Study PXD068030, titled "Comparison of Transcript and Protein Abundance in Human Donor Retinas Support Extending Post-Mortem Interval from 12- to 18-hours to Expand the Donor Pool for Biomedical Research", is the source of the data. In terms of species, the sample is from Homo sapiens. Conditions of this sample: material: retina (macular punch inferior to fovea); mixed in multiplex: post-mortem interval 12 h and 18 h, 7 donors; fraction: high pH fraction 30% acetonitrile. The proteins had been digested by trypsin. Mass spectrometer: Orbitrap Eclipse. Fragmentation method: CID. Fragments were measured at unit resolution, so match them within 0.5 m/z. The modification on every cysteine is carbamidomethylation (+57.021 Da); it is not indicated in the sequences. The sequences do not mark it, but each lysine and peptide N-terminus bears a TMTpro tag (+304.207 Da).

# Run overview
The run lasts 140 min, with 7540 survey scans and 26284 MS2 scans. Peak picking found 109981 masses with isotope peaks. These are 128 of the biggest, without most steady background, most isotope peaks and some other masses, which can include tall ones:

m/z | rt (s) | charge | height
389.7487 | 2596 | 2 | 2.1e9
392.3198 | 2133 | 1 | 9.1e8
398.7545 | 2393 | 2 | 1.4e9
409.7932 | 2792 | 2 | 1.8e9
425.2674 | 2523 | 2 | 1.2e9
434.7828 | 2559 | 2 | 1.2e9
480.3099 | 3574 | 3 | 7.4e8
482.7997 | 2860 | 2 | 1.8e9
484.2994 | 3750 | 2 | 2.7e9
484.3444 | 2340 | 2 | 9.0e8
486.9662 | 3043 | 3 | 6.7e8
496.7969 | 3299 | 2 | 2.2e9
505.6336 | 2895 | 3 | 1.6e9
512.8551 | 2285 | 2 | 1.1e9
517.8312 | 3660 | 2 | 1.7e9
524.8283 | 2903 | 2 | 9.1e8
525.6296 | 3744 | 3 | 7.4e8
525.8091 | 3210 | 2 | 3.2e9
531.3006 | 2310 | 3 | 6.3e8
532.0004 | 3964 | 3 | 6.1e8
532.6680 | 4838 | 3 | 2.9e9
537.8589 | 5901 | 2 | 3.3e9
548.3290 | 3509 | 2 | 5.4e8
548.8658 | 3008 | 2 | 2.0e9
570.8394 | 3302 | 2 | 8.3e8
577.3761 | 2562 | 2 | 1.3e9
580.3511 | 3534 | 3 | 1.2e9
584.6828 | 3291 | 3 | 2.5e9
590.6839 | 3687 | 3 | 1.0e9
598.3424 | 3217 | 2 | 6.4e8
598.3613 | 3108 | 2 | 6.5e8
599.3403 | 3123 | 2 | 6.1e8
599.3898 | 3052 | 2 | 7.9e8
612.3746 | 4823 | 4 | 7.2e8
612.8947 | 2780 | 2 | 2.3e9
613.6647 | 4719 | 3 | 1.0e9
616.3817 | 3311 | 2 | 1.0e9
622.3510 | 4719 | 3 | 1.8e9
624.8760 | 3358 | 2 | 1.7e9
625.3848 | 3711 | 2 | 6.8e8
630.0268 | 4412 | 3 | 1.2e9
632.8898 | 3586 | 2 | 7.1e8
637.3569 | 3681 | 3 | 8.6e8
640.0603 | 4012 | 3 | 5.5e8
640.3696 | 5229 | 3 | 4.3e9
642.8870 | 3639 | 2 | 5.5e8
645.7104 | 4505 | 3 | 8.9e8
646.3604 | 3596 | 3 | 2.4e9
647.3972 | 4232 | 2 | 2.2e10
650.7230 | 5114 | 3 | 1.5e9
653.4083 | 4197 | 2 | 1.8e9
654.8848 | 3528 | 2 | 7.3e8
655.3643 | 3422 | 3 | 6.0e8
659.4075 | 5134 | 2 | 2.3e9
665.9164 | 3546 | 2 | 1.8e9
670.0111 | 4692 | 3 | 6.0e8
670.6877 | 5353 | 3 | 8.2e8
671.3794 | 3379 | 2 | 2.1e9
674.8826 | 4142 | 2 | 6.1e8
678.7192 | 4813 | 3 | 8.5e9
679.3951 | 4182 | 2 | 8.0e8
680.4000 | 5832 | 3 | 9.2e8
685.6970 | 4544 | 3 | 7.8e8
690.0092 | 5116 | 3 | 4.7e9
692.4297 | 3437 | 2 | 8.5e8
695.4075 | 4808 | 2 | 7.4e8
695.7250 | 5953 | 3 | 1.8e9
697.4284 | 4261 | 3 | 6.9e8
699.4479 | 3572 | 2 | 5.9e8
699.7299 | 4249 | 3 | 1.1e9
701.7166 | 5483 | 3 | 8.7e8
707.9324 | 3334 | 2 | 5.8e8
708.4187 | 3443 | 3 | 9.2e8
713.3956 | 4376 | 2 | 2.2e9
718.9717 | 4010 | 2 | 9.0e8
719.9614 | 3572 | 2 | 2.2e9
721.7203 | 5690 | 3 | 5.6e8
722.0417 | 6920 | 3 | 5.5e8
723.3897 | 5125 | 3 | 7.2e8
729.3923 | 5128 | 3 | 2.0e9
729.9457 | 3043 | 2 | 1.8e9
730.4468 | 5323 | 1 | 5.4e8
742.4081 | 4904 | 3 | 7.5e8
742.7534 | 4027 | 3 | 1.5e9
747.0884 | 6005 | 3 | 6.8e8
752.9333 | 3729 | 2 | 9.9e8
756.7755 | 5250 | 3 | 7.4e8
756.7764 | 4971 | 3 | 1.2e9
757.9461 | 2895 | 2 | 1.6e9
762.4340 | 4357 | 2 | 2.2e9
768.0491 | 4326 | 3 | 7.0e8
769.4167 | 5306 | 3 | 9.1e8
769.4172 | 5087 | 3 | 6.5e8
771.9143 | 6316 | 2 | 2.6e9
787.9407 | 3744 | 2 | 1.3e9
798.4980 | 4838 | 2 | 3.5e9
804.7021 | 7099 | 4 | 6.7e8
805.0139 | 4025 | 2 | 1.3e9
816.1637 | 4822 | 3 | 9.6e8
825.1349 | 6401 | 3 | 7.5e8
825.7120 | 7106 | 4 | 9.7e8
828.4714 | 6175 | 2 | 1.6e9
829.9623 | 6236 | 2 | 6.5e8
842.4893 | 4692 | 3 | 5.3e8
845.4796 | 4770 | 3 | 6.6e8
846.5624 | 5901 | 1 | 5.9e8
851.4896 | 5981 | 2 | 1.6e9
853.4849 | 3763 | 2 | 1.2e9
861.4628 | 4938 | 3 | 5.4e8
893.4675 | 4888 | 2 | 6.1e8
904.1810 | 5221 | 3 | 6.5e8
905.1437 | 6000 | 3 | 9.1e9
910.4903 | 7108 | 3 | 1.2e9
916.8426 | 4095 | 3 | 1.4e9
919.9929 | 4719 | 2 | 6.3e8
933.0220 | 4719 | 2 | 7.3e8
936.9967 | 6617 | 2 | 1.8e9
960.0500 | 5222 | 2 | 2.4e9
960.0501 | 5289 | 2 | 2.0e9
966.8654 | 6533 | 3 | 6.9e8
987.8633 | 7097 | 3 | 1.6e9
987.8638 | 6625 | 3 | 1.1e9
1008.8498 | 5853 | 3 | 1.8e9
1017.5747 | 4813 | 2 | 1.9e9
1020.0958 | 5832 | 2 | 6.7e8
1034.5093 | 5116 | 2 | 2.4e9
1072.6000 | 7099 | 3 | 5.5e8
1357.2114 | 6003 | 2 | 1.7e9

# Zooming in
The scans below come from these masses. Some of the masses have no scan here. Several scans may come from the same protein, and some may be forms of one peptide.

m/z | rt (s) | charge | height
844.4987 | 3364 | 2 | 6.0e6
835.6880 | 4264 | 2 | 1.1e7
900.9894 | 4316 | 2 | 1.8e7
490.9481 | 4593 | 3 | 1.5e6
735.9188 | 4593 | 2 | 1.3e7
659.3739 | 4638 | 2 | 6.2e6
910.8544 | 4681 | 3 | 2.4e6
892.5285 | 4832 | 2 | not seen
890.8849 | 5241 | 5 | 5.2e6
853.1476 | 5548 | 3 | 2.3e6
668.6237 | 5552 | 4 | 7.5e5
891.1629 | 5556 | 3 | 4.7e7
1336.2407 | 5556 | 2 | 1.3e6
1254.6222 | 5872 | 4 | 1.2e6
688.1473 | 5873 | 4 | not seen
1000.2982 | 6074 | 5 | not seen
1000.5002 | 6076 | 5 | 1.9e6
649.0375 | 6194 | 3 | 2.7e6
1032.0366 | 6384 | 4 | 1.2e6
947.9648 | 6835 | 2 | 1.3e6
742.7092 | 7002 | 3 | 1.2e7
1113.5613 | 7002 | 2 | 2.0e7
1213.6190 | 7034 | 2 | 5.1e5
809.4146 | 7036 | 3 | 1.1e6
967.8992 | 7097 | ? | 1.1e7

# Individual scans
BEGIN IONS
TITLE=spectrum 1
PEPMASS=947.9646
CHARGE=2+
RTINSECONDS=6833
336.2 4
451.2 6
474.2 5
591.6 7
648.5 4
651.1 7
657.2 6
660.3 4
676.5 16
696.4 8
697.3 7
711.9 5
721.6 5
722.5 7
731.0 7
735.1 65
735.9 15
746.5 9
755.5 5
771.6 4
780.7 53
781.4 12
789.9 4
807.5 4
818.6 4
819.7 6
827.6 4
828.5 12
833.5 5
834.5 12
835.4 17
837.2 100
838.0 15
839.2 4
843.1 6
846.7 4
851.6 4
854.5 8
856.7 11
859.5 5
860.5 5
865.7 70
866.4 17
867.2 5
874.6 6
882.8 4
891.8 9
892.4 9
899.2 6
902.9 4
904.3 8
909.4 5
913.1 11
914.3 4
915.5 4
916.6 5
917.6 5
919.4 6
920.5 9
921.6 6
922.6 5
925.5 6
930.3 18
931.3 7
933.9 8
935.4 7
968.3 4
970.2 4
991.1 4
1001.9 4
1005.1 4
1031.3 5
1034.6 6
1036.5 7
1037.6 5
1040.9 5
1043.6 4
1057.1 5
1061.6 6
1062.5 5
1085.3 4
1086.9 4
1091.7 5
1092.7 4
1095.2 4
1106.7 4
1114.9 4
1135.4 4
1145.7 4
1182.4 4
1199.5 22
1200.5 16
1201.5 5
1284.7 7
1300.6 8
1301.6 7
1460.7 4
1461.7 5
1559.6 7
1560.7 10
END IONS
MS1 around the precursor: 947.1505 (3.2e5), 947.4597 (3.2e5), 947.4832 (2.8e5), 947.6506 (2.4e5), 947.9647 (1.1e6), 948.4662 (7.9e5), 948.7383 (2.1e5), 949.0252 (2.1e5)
First choice: DIDWTTYTCVLGF
Match confidence: 90%
Not ruled out: nothing close
From: Echinoderm microtubule-associated protein-like 4 (EML4, Q9HC35)
Assignments: 336.2: y3, 648.5: b3, 696.4: y6, 834.5: b4, 859.5: y7, 917.6: b5-H2O, 935.4: b5, 1036.5: b6, 1037.6: b6 M+1, 1043.6: y9-H2O, 1061.6: y9, 1062.5: y9 M+1, 1199.5: b7, 1200.5: b7 M+1, 1300.6: b8, 1301.6: b8 M+1, 1460.7: b9

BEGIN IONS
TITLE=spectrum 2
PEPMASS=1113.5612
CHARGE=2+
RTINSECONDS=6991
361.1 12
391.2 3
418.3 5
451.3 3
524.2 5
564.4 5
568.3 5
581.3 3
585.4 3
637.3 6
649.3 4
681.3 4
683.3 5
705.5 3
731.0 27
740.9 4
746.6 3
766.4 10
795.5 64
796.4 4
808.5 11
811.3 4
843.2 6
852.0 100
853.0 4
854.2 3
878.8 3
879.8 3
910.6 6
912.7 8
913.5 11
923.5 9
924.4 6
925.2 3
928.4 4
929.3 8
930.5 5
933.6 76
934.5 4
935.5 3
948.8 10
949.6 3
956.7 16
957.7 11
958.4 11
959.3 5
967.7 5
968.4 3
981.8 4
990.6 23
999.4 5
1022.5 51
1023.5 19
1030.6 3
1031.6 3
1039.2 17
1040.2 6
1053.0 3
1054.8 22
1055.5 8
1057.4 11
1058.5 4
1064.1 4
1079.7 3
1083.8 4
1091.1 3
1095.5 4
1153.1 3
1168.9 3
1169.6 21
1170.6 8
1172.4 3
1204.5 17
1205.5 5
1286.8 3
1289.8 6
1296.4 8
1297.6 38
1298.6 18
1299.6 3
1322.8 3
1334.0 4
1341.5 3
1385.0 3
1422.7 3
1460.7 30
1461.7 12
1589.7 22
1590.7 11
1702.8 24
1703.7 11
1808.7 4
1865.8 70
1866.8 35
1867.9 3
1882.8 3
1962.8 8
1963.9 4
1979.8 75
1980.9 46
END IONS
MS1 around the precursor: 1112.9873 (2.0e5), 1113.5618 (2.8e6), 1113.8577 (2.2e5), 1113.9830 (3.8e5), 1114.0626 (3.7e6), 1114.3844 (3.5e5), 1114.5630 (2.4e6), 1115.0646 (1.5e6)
First choice: LYNLDVFQYELYNPM
Match confidence: 99%
Not ruled out: nothing close
From: Neutral alpha-glucosidase AB (GANAB, Q14697)
Assignments: 361.1: y3, 418.3: b1, 524.2: y4, 581.3: b2, 637.3: y5, 766.4: y6, 808.5: b4, 923.5: b5, 924.4: b5 M+1, 929.3: y7, 930.5: y7 M+1, 1022.5: b6, 1023.5: b6 M+1, 1057.4: y8, 1058.5: y8 M+1, 1169.6: b7, 1170.6: b7 M+1, 1204.5: y9, 1205.5: y9 M+1, 1297.6: b8, 1298.6: b8 M+1, 1460.7: b9, 1461.7: b9 M+1, 1589.7: b10, 1590.7: b10 M+1, 1702.8: b11, 1703.7: b11 M+1, 1808.7: y14, 1865.8: b12, 1866.8: b12 M+1, 1962.8: b13-NH3, 1963.9: b13-NH3 M+1, 1979.8: b13, 1980.9: b13 M+1

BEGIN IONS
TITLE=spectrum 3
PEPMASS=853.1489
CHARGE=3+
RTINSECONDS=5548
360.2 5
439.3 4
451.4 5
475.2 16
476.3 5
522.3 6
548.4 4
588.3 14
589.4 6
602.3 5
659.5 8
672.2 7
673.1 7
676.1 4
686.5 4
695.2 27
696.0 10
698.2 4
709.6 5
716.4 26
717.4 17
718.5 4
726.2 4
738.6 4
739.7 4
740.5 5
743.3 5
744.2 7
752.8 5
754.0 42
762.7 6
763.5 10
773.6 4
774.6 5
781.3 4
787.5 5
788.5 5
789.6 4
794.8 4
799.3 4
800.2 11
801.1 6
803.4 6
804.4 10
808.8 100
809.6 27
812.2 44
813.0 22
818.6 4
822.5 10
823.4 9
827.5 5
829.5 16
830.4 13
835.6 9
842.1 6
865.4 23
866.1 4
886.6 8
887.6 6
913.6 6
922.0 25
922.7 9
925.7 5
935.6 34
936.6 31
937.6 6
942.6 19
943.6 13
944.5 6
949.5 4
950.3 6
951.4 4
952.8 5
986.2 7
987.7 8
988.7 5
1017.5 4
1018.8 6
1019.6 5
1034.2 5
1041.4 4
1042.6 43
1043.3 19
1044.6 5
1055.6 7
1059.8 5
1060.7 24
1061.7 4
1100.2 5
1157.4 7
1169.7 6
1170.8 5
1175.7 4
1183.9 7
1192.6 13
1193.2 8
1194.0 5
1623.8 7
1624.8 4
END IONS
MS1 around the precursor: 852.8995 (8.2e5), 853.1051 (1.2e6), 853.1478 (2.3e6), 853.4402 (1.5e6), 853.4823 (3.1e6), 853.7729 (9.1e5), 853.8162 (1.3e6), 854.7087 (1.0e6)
First choice: QILNLTTDNANILLQIDNAR
Match confidence: 90%
Not ruled out: nothing close
From: Keratin, type I cytoskeletal 10 (KRT10, P13645) (or a close relative), a common contaminant
Assignments: 360.2: y3, 475.2: y4, 476.3: y4 M+1, 588.3: y5, 589.4: y5 M+1, 659.5: b3, 695.2: b10^2, 716.4: y6, 773.6: b4, 808.8: b12^2, 829.5: y7, 865.4: b13^2, 886.6: b5, 887.6: b5 M+1, 922.0: b14^2, 942.6: y8, 943.6: y8 M+1, 987.7: b6, 988.7: b6 M+1, 1042.6: b16^2, 1055.6: y9, 1060.7: a7, 1169.7: y10, 1170.8: y10 M+1, 1192.6: b19^2

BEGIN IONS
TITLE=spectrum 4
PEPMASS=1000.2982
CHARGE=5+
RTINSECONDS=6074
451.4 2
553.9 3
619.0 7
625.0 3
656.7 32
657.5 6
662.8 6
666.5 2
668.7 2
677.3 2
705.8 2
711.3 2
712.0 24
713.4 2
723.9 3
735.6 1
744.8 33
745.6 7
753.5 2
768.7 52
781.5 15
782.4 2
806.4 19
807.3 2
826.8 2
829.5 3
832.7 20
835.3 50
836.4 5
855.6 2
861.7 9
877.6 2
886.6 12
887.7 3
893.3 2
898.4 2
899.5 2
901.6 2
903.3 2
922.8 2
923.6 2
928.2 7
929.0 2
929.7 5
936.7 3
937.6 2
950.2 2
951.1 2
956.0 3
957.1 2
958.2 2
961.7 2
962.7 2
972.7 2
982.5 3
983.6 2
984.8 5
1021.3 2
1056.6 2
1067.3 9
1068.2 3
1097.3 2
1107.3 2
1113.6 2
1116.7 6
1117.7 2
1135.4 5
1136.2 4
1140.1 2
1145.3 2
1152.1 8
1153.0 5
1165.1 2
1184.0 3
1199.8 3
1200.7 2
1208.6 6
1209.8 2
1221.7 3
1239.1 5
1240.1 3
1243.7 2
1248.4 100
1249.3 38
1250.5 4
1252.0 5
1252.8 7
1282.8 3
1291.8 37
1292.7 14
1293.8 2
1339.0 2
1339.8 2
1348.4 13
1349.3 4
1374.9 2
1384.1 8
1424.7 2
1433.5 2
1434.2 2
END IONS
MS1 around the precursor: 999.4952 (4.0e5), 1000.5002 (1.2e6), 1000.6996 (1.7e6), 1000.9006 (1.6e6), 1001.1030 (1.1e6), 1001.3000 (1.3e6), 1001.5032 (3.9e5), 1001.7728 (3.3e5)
First choice: SSECMKDDPITLFVALSPQGTAQGELFLDDGHTFNYQTR
Match confidence: 98%
Not ruled out: nothing close
From: Neutral alpha-glucosidase AB (GANAB, Q14697)
Assignments: 781.5: b8^2, 832.7: y22^3, 861.7: y23^3, 886.6: b10^2, 1067.3: b13^2, 1107.3: y19^2, 1152.1: b15^2, 1248.4: y22^2, 1291.8: y23^2, 1348.4: y24^2, 1384.1: y25^2 or b20-H2O^2

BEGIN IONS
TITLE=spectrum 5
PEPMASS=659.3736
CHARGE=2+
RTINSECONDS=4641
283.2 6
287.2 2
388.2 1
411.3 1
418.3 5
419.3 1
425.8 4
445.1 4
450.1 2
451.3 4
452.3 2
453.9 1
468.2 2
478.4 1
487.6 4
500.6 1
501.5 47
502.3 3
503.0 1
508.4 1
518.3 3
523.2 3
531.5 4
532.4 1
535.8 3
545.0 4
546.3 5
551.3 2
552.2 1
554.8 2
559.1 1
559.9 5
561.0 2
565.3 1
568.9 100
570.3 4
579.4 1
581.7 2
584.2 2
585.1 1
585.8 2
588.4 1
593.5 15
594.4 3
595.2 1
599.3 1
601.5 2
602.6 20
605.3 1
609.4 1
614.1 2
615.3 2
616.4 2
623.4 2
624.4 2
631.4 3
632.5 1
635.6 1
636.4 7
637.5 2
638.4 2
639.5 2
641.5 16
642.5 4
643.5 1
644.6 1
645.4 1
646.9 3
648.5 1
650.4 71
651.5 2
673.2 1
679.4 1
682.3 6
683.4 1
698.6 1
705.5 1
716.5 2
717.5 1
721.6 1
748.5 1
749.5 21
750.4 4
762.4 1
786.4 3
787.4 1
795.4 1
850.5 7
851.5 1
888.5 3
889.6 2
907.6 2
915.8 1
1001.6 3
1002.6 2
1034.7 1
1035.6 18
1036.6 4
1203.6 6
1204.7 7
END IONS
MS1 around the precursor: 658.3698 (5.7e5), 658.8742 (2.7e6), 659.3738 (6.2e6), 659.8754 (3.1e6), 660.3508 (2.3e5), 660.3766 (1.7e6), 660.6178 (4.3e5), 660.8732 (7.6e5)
First choice: AFIITGQTY
Match confidence: 99%
Not ruled out: nothing close
From: Adenylosuccinate lyase (ADSL, P30566)
Assignments: 283.2: y2, 523.2: b2, 636.4: b3, 637.5: b3 M+1, 650.4: p-H2O^2, 682.3: y6, 683.4: y6 M+1, 749.5: b4, 750.4: b4 M+1, 850.5: b5, 851.5: b5 M+1, 907.6: b6, 1035.6: b7, 1036.6: b7 M+1

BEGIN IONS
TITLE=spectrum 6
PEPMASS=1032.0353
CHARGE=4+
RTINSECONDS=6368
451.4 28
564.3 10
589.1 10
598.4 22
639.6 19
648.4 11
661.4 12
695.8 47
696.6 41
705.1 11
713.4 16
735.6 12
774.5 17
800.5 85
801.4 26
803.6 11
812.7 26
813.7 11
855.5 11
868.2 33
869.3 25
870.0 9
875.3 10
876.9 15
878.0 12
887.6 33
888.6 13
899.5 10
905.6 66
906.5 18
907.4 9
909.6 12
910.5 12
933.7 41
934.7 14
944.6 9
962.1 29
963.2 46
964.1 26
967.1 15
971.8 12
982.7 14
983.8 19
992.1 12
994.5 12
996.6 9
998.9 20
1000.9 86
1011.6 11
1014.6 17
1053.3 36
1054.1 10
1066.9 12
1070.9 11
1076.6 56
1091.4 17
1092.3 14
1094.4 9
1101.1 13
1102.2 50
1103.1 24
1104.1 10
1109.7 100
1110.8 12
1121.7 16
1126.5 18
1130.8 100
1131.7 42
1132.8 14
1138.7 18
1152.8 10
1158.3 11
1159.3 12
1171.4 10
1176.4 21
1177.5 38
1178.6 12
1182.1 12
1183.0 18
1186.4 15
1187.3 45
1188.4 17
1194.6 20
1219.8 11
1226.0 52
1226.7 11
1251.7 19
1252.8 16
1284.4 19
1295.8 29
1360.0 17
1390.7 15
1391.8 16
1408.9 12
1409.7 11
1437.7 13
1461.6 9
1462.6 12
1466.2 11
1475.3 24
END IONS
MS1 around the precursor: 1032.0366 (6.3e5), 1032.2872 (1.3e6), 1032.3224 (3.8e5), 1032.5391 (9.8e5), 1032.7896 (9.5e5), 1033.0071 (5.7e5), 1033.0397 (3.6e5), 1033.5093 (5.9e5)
First choice: ATLALLGSYTIQSELGDYDPELHGVDYVSDFK
Match confidence: 99%
Not ruled out: nothing close
From: Protein 4.1 (EPB41, P11171)
Assignments: 451.4: y1, 598.4: y2, 661.4: b4, 713.4: y3, 774.5: b5, 800.5: y4, 801.4: y4 M+1, 887.6: b6, 888.6: b6 M+1, 899.5: y5, 905.6: y13^2, 933.7: b15^2, 944.6: b7, 962.1: b16^2, 963.2: y14^2, 1101.1: b18^2, 1102.2: y16^2, 1130.8: y17^2, 1177.5: y7, 1178.6: y7 M+1, 1187.3: y18^2, 1251.7: y19^2, 1295.8: b10, 1408.9: b11, 1409.7: b11 M+1

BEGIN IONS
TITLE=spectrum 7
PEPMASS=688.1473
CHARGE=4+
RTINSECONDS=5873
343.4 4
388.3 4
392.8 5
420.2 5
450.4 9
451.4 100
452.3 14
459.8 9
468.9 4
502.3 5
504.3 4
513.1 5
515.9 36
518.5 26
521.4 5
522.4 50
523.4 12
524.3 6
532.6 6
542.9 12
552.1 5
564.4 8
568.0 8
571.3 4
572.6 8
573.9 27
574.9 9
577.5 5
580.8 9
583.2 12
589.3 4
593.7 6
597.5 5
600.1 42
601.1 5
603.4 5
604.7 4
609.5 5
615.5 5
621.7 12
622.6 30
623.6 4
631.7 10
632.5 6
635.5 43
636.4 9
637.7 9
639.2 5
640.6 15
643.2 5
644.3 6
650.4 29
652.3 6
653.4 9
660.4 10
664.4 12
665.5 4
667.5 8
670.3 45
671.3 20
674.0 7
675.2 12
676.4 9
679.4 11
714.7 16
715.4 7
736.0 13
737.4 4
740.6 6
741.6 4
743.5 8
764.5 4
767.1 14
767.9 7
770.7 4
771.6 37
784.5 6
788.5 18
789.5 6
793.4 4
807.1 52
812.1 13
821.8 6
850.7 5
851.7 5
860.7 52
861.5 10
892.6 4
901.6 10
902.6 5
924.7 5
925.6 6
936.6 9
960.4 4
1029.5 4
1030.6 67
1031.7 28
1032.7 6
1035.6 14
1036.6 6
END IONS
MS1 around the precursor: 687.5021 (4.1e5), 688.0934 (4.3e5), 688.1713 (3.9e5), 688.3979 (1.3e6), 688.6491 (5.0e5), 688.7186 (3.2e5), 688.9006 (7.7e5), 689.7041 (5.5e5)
First choice: LEAGLIEPPFVPDPSVVYAK
Match confidence: 99%
Not ruled out: nothing close
From: Rhodopsin kinase GRK7 (GRK7, Q8WTQ7)
Assignments: 451.4: y1, 452.3: y1 M+1, 515.9: b7^2, 522.4: y2, 523.4: y2 M+1, 640.6: y9^2, 667.5: y3-H2O, 736.0: b11^2, 788.5: b5, 789.5: b5 M+1, 812.1: y12^2, 860.7: y13^2, 901.6: b6, 902.6: b6 M+1, 1030.6: b7, 1031.7: b7 M+1

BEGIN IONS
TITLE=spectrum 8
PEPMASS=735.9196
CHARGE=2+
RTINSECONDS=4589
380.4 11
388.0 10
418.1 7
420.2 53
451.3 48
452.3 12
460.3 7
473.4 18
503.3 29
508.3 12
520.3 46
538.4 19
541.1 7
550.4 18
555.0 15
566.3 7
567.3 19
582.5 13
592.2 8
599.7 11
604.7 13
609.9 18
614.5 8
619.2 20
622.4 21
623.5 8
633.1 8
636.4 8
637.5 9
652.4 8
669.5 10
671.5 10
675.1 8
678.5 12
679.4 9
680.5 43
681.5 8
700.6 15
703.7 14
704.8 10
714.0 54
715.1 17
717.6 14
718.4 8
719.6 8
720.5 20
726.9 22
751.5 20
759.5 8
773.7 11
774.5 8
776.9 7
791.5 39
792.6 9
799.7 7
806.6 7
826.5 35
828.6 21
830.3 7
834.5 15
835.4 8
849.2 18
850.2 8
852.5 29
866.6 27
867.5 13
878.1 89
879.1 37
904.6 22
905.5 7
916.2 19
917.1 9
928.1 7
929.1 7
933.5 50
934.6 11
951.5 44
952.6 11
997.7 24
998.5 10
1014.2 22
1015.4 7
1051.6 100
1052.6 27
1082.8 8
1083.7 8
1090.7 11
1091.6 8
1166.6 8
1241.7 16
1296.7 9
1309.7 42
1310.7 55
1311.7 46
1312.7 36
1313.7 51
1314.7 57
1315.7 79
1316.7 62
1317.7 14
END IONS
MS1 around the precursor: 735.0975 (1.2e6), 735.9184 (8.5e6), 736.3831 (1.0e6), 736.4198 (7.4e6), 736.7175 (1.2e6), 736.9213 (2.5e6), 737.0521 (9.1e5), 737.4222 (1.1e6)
First choice: DFLATVPTFR
Match confidence: 99%
Not ruled out: nothing close
From: Rhodopsin kinase GRK7 (GRK7, Q8WTQ7)
Assignments: 420.2: b1, 503.3: y4-NH3, 520.3: y4, 567.3: b2, 652.4: a3, 680.5: b3, 681.5: b3 M+1, 720.5: y6, 726.9: p-H2O^2, 751.5: b4, 791.5: y7, 792.6: y7 M+1, 834.5: b5-H2O, 835.4: b5-H2O M+1, 852.5: b5, 904.6: y8, 905.5: y8 M+1, 933.5: b6-H2O, 934.6: b6-H2O M+1, 951.5: b6, 952.6: b6 M+1, 1051.6: y9, 1052.6: y9 M+1, 1296.7: b9

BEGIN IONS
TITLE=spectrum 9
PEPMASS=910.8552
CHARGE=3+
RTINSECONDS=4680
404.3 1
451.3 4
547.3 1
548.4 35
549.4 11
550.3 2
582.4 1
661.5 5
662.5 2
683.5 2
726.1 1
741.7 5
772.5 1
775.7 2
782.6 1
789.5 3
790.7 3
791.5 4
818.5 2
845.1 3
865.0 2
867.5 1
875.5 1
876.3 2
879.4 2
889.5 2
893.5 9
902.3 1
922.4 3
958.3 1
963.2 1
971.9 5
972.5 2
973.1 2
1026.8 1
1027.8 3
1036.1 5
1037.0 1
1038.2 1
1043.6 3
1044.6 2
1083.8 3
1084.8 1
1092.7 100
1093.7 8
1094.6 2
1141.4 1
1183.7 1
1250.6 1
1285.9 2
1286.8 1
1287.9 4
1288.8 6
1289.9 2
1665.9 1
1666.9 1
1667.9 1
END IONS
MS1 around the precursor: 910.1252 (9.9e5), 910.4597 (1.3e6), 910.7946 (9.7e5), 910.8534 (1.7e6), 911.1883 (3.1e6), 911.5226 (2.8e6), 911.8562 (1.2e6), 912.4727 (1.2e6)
First choice: VVNNSPQPQNVVFDVQIPK
Match confidence: 90%
Not ruled out: nothing close
From: Inter-alpha-trypsin inhibitor heavy chain H2 (ITIH2, P19823)
Assignments: 451.3: y1, 548.4: y2, 549.4: y2 M+1, 661.5: y3, 662.5: y3 M+1, 741.7: b11^2, 789.5: y4, 1043.6: b7, 1044.6: b7 M+1

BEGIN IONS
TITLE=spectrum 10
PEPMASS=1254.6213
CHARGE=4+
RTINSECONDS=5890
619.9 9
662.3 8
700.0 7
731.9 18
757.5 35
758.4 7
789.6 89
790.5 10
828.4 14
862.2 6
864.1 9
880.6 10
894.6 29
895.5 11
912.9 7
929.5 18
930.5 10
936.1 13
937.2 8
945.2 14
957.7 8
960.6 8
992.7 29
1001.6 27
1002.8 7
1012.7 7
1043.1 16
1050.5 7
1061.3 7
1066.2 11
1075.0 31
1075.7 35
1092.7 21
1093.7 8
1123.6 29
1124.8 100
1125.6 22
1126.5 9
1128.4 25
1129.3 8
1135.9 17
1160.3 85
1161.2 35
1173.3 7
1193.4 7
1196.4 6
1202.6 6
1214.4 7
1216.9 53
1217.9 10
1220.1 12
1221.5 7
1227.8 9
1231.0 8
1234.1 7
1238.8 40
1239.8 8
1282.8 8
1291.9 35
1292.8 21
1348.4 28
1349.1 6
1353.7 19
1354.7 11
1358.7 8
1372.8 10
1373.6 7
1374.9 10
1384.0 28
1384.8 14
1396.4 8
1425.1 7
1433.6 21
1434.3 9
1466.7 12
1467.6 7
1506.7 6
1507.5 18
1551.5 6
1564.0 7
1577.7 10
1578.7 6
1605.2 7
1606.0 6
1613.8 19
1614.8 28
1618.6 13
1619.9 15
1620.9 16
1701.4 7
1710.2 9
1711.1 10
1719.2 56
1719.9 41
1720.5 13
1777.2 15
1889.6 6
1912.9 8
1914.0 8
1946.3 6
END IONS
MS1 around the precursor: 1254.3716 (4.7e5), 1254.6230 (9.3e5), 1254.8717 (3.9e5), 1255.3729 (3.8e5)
First choice: SSECM[Oxidation]KDDPITLFVALSPQGTAQGELFLDDGHTFNYQTR selected as M+2
Match confidence: 85%
Not ruled out: SSECM[Oxidation]KDDPITLFVALSPQGTAQ[Deamidated]GELFLDDGHTFNYQTR selected as M+1 [10%]
From: Neutral alpha-glucosidase AB (GANAB, Q14697)
Assignments (top candidate): 619.9: y10^2, 731.9: b7^2, 757.5: y20^3, 789.6: b8^2, 828.4: y6, 864.1: y14^2, 894.6: b10^2, 929.5: y7, 930.5: y7 M+1, 945.2: b11^2, 1001.6: b12^2, 1075.0: b13^2, 1123.6: y9, 1124.8: b14^2, 1135.9: y20^2, 1160.3: b15^2, 1216.9: b16^2, 1238.8: y10, 1239.8: y10 M+1, 1282.8: y23-H2O^2, 1291.9: y23^2, 1348.4: y24^2, 1353.7: y11, 1354.7: y11 M+1, 1372.8: b19^2, 1374.9: y25-H2O^2, 1384.0: y25^2, 1433.6: y26^2, 1466.7: y12, 1467.6: y12 M+1, 1551.5: b23^2, 1577.7: b8, 1578.7: b8 M+1, 1613.8: y13, 1719.2: y31^2, 1912.9: y16, 1914.0: y16 M+1, 1946.3: b30^2

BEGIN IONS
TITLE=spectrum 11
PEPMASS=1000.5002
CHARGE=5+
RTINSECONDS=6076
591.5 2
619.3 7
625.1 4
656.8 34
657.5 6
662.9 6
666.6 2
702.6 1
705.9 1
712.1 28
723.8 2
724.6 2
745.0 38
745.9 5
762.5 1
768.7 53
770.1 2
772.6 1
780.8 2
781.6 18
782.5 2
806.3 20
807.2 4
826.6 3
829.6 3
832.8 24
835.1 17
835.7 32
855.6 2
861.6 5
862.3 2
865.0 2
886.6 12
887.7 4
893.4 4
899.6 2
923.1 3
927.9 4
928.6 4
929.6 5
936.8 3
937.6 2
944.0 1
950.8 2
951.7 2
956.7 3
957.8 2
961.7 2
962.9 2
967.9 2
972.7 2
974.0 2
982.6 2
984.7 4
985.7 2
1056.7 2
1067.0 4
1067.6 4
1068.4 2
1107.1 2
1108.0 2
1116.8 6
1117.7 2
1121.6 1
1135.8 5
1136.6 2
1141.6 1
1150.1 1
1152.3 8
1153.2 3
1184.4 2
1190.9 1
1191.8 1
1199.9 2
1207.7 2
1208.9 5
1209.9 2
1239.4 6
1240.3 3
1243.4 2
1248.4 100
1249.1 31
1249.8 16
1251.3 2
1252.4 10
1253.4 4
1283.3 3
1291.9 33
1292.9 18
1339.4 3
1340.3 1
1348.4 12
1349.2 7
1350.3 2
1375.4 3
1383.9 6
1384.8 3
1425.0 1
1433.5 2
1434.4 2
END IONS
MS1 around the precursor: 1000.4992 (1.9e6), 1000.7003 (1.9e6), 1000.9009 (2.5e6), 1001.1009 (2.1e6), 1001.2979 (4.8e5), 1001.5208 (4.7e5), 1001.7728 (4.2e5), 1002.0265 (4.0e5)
First choice: SSECMKDDPITLFVALSPQGTAQGELFLDDGHTFNYQTR selected as M+1
Match confidence: 90%
Not ruled out: SSECMKDDPITLFVALSPQGTAQGELFLDDGHTFN[Deamidated]YQTR [5%]
From: Neutral alpha-glucosidase AB (GANAB, Q14697)
Assignments (top candidate): 781.6: b8^2, 832.8: y22^3, 886.6: b10^2, 929.6: y7, 1135.8: y20^2, 1152.3: b15^2, 1248.4: y22^2, 1252.4: b17^2, 1291.9: y23^2, 1348.4: y24^2

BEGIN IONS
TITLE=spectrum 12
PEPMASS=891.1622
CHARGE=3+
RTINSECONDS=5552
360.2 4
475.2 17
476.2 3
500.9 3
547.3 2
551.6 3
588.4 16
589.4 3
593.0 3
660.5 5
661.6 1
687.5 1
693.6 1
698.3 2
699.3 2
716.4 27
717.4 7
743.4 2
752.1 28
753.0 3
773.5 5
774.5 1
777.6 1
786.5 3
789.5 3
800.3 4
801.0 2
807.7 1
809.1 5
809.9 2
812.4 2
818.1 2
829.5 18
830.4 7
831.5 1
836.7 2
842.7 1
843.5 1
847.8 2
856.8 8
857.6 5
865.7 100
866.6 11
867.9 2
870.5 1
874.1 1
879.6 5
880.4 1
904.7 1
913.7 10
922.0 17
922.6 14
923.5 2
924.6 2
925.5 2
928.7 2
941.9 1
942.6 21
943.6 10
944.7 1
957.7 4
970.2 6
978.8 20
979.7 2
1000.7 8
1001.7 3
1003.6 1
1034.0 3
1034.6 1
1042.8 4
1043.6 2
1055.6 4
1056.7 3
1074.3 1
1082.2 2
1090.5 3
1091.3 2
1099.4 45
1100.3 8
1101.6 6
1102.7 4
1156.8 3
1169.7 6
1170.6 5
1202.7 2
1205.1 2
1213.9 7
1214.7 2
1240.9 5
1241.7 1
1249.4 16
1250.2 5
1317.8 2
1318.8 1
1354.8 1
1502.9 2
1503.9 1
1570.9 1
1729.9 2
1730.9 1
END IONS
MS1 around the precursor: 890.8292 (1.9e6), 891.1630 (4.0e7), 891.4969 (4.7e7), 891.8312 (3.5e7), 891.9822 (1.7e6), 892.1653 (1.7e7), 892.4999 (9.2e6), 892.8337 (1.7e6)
Compared with scan 3, the neutral mass is about 114.04 Da heavier. Recurring here: that scan's y3, y4, y5, y6, y7, y8, y9 and y10. Shifted by that mass, divided by the ion's charge: scan 3's b3 to 773.5 (b4 here), b5 to 1000.7 (b6 here), b6 to 1101.6 (b7 here), b10^2 to 752.1 (b11^2 here), b12^2 to 865.7 (b13^2 here).
First choice: NQILNLTTDNANILLQIDNAR
Match confidence: 99%
Not ruled out: nothing close
From: Keratin, type I cytoskeletal 10 (KRT10, P13645) (or a close relative), a common contaminant
Assignments: 360.2: y3, 475.2: y4, 476.2: y4 M+1, 547.3: b2, 588.4: y5, 589.4: y5 M+1, 660.5: b3, 661.6: b3 M+1, 716.4: y6, 717.4: y6 M+1, 752.1: b11^2, 773.5: b4, 774.5: b4 M+1, 809.1: b12^2, 829.5: y7, 830.4: y7 M+1, 865.7: b13^2, 922.0: b14^2, 942.6: y8, 943.6: y8 M+1, 978.8: b15^2, 1000.7: b6, 1001.7: b6 M+1, 1042.8: b16^2, 1055.6: y9, 1056.7: y9 M+1, 1099.4: b17^2, 1101.6: b7, 1102.7: b7 M+1, 1156.8: b18^2, 1169.7: y10, 1170.6: y10 M+1, 1213.9: b19^2, 1249.4: b20^2, 1354.8: y12, 1570.9: y14

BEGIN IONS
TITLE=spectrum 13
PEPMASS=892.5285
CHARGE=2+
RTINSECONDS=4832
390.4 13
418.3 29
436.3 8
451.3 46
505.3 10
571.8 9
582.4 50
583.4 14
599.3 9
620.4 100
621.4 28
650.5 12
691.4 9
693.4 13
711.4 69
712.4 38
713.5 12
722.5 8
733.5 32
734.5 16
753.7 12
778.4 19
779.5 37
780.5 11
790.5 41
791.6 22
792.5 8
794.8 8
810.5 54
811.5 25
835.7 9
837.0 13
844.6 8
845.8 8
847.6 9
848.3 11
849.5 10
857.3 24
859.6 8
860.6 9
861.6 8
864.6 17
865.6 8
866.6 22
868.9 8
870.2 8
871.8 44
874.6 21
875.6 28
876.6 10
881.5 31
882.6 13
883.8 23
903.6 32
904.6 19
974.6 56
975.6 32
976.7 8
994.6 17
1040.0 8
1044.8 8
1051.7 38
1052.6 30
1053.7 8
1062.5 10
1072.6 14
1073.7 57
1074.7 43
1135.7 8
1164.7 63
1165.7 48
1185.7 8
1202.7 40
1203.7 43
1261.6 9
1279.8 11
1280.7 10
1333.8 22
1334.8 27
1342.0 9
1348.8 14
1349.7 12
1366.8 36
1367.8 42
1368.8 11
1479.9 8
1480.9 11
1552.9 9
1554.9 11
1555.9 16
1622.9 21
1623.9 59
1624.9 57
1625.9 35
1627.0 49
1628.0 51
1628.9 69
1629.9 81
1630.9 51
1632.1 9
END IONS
First choice: LSDLGLAVEMK
Match confidence: 99%
Not ruled out: nothing close
From: Rhodopsin kinase GRK7 (GRK7, Q8WTQ7)
Assignments: 390.4: a1, 418.3: b1, 451.3: y1, 505.3: b2, 582.4: y2, 583.4: y2 M+1, 620.4: b3, 621.4: b3 M+1, 693.4: y3-H2O, 711.4: y3, 712.4: y3 M+1, 733.5: b4, 734.5: b4 M+1, 790.5: b5, 791.6: b5 M+1, 810.5: y4, 811.5: y4 M+1, 864.6: y5-NH3, 865.6: y5-NH3 M+1, 875.6: a6, 881.5: y5, 882.6: y5 M+1, 883.8: p-H2O^2, 903.6: b6, 904.6: b6 M+1, 974.6: b7, 975.6: b7 M+1, 994.6: y6, 1051.7: y7, 1052.6: y7 M+1, 1073.7: b8, 1074.7: b8 M+1, 1164.7: y8, 1165.7: y8 M+1, 1202.7: b9, 1279.8: y9, 1280.7: y9 M+1, 1333.8: b10, 1348.8: y10-H2O, 1366.8: y10

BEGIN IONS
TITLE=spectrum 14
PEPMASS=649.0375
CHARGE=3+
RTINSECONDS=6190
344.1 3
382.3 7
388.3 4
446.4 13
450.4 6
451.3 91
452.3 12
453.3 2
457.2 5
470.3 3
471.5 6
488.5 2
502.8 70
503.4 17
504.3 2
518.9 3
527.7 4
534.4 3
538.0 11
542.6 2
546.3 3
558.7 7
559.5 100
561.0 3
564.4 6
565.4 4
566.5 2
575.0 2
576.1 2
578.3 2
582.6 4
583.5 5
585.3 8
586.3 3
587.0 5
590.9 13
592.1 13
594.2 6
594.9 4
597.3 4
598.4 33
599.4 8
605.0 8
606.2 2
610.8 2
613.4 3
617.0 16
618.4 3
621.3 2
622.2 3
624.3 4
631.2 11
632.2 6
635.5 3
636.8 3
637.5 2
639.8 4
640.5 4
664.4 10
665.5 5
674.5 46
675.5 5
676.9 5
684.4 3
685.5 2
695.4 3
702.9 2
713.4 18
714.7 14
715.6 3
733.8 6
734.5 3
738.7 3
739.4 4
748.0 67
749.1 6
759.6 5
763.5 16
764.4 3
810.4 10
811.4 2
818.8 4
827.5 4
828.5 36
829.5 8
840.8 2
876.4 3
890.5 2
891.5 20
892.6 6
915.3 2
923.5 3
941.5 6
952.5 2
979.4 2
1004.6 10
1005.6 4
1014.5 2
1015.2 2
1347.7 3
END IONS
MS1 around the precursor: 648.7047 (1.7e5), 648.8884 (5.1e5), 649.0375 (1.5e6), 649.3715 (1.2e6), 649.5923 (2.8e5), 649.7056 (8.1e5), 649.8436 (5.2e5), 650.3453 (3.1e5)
First choice: EMVVQLLDDFK
Match confidence: 99%
Not ruled out: nothing close
From: SRSF protein kinase 1 (SRPK1, Q96SB4)
Assignments: 446.4: b5^2, 451.3: y1, 452.3: y1 M+1, 502.8: b6^2, 559.5: b7^2, 598.4: y2, 599.4: y2 M+1, 617.0: b8^2, 664.4: b3, 674.5: b9^2, 695.4: y3-H2O, 713.4: y3, 748.0: b10^2, 763.5: b4, 764.4: b4 M+1, 810.4: y4-H2O, 828.5: y4, 829.5: y4 M+1, 891.5: b5, 892.6: b5 M+1, 941.5: y5, 1004.6: b6, 1005.6: b6 M+1, 1347.7: b9

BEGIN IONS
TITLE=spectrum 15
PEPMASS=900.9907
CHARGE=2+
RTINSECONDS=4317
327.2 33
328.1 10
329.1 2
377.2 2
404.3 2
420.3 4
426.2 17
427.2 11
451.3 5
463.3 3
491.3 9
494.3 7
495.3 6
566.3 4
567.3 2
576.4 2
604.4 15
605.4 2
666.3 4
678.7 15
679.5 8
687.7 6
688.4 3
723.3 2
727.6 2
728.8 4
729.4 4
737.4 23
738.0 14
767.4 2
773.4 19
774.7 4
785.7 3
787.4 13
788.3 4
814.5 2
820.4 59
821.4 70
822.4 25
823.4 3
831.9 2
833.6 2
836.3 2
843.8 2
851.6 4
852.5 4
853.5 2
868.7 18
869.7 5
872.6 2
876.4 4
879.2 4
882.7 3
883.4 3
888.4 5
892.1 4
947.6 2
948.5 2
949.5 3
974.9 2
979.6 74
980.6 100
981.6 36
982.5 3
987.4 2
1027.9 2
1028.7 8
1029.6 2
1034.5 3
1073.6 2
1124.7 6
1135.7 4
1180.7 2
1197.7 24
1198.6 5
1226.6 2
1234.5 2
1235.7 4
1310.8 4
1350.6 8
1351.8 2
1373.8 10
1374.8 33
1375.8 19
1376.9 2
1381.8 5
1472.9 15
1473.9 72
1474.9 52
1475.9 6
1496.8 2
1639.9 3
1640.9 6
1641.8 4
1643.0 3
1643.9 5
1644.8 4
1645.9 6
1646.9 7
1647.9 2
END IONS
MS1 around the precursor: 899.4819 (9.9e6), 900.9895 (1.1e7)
First choice: DFVTSAFYDK
Match confidence: 90%
Not ruled out: nothing close
From: Rhodopsin kinase GRK7 (GRK7, Q8WTQ7)
Assignments: 420.3: b1, 451.3: y1, 566.3: y2, 666.3: b3, 729.4: y3, 767.4: b4, 836.3: b5-H2O, 876.4: y4, 892.1: p-H2O^2, 1034.5: y6, 1135.7: y7, 1234.5: y8, 1235.7: b8, 1350.6: b9, 1351.8: b9 M+1, 1381.8: y9

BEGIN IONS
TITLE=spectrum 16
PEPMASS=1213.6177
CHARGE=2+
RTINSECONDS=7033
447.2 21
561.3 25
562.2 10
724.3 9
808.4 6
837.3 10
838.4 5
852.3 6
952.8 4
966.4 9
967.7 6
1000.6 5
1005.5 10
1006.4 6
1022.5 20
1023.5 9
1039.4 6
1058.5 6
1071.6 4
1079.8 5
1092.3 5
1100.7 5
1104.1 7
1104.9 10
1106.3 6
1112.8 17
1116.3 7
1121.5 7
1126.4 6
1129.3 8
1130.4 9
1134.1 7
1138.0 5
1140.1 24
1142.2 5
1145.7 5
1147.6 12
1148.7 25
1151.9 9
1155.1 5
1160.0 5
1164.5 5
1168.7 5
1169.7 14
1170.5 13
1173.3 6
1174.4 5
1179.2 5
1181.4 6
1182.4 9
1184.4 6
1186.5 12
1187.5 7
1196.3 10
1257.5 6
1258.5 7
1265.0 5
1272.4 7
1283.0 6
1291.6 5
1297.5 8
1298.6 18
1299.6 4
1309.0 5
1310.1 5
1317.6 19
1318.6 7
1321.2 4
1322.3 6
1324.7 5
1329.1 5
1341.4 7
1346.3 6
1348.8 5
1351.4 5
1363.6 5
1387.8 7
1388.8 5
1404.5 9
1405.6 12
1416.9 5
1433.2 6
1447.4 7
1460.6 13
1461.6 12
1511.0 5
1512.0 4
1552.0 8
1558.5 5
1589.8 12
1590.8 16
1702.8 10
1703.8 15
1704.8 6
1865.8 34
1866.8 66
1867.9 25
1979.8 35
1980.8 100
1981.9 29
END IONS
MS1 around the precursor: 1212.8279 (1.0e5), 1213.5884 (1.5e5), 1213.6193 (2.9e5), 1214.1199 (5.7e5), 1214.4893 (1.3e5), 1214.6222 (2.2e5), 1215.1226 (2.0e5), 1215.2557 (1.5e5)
Against scan 2, the neutral mass is about 200.11 Da heavier. The peaks in common include scan 2's b6, b7, b8, b9, b10, b11, b12 and b13. Moved by the same mass: scan 2's y3 to 561.3 (y5 here), y4 to 724.3 (y6 here), y5 to 837.3 (y7 here), y6 to 966.4 (y8 here), y8 to 1257.5 (y10 here).
First choice: LYNLDVFQYELYNPM[Oxidation]AL
Match confidence: 98%
Not ruled out: nothing close
From: Neutral alpha-glucosidase AB (GANAB, Q14697)
Assignments: 447.2: y4, 561.3: y5, 562.2: y5 M+1, 724.3: y6, 808.4: b4, 837.3: y7, 838.4: y7 M+1, 966.4: y8, 1005.5: b6-NH3, 1006.4: b6-NH3 M+1, 1022.5: b6, 1023.5: b6 M+1, 1169.7: b7, 1170.5: b7 M+1, 1257.5: y10, 1297.5: b8, 1404.5: y11, 1460.6: b9, 1461.6: b9 M+1, 1589.8: b10, 1702.8: b11, 1865.8: b12, 1979.8: b13

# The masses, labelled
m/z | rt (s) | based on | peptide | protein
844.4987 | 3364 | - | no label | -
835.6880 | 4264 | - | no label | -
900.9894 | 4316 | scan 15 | DFVTSAFYDK | GRK7
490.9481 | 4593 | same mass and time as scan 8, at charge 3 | DFLATVPTFR | GRK7
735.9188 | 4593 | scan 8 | DFLATVPTFR | GRK7
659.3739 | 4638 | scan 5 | AFIITGQTY | ADSL
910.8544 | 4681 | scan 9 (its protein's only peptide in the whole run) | VVNNSPQPQNVVFDVQIPK | ITIH2 (rests on one peptide)
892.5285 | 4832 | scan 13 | LSDLGLAVEMK | GRK7
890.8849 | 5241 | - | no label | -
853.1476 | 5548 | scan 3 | QILNLTTDNANILLQIDNAR | KRT10 (or a close relative), a contaminant
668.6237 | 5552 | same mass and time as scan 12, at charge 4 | NQILNLTTDNANILLQIDNAR | KRT10 (or a close relative), a contaminant
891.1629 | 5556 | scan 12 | NQILNLTTDNANILLQIDNAR | KRT10 (or a close relative), a contaminant
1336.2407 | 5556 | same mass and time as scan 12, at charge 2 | NQILNLTTDNANILLQIDNAR | KRT10 (or a close relative), a contaminant
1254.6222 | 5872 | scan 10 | SSECM[Oxidation]KDDPITLFVALSPQGTAQGELFLDDGHTFNYQTR selected as M+2 | GANAB
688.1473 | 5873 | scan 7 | LEAGLIEPPFVPDPSVVYAK | GRK7
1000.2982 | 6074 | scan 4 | SSECMKDDPITLFVALSPQGTAQGELFLDDGHTFNYQTR | GANAB
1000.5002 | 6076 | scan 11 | SSECMKDDPITLFVALSPQGTAQGELFLDDGHTFNYQTR selected as M+1 | GANAB
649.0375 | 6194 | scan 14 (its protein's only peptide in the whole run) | EMVVQLLDDFK | SRPK1 (rests on one peptide)
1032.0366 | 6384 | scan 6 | ATLALLGSYTIQSELGDYDPELHGVDYVSDFK | EPB41
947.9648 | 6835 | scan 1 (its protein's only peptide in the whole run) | DIDWTTYTCVLGF | EML4 (rests on one peptide)
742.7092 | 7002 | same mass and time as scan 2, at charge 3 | LYNLDVFQYELYNPM | GANAB
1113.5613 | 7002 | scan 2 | LYNLDVFQYELYNPM | GANAB
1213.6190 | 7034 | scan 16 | LYNLDVFQYELYNPM[Oxidation]AL | GANAB
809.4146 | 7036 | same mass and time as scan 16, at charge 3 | LYNLDVFQYELYNPM[Oxidation]AL | GANAB
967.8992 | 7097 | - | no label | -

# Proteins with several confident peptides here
- Scans 2, 4, 10, 11 and 16: 3 peptides of Neutral alpha-glucosidase AB (GANAB, Q14697). These scans cover residues 279-295 and 819-857 of its 944 residues.
- Scans 3 and 12: 2 peptides of Keratin, type I cytoskeletal 10 (KRT10, P13645), a common contaminant. These scans cover residues 208-228 of its 584 residues.
- Scans 7, 8, 13 and 15: 4 peptides of Rhodopsin kinase GRK7 (GRK7, Q8WTQ7). These scans cover residues 72-81, 165-174, 332-342 and 462-481 of its 553 residues.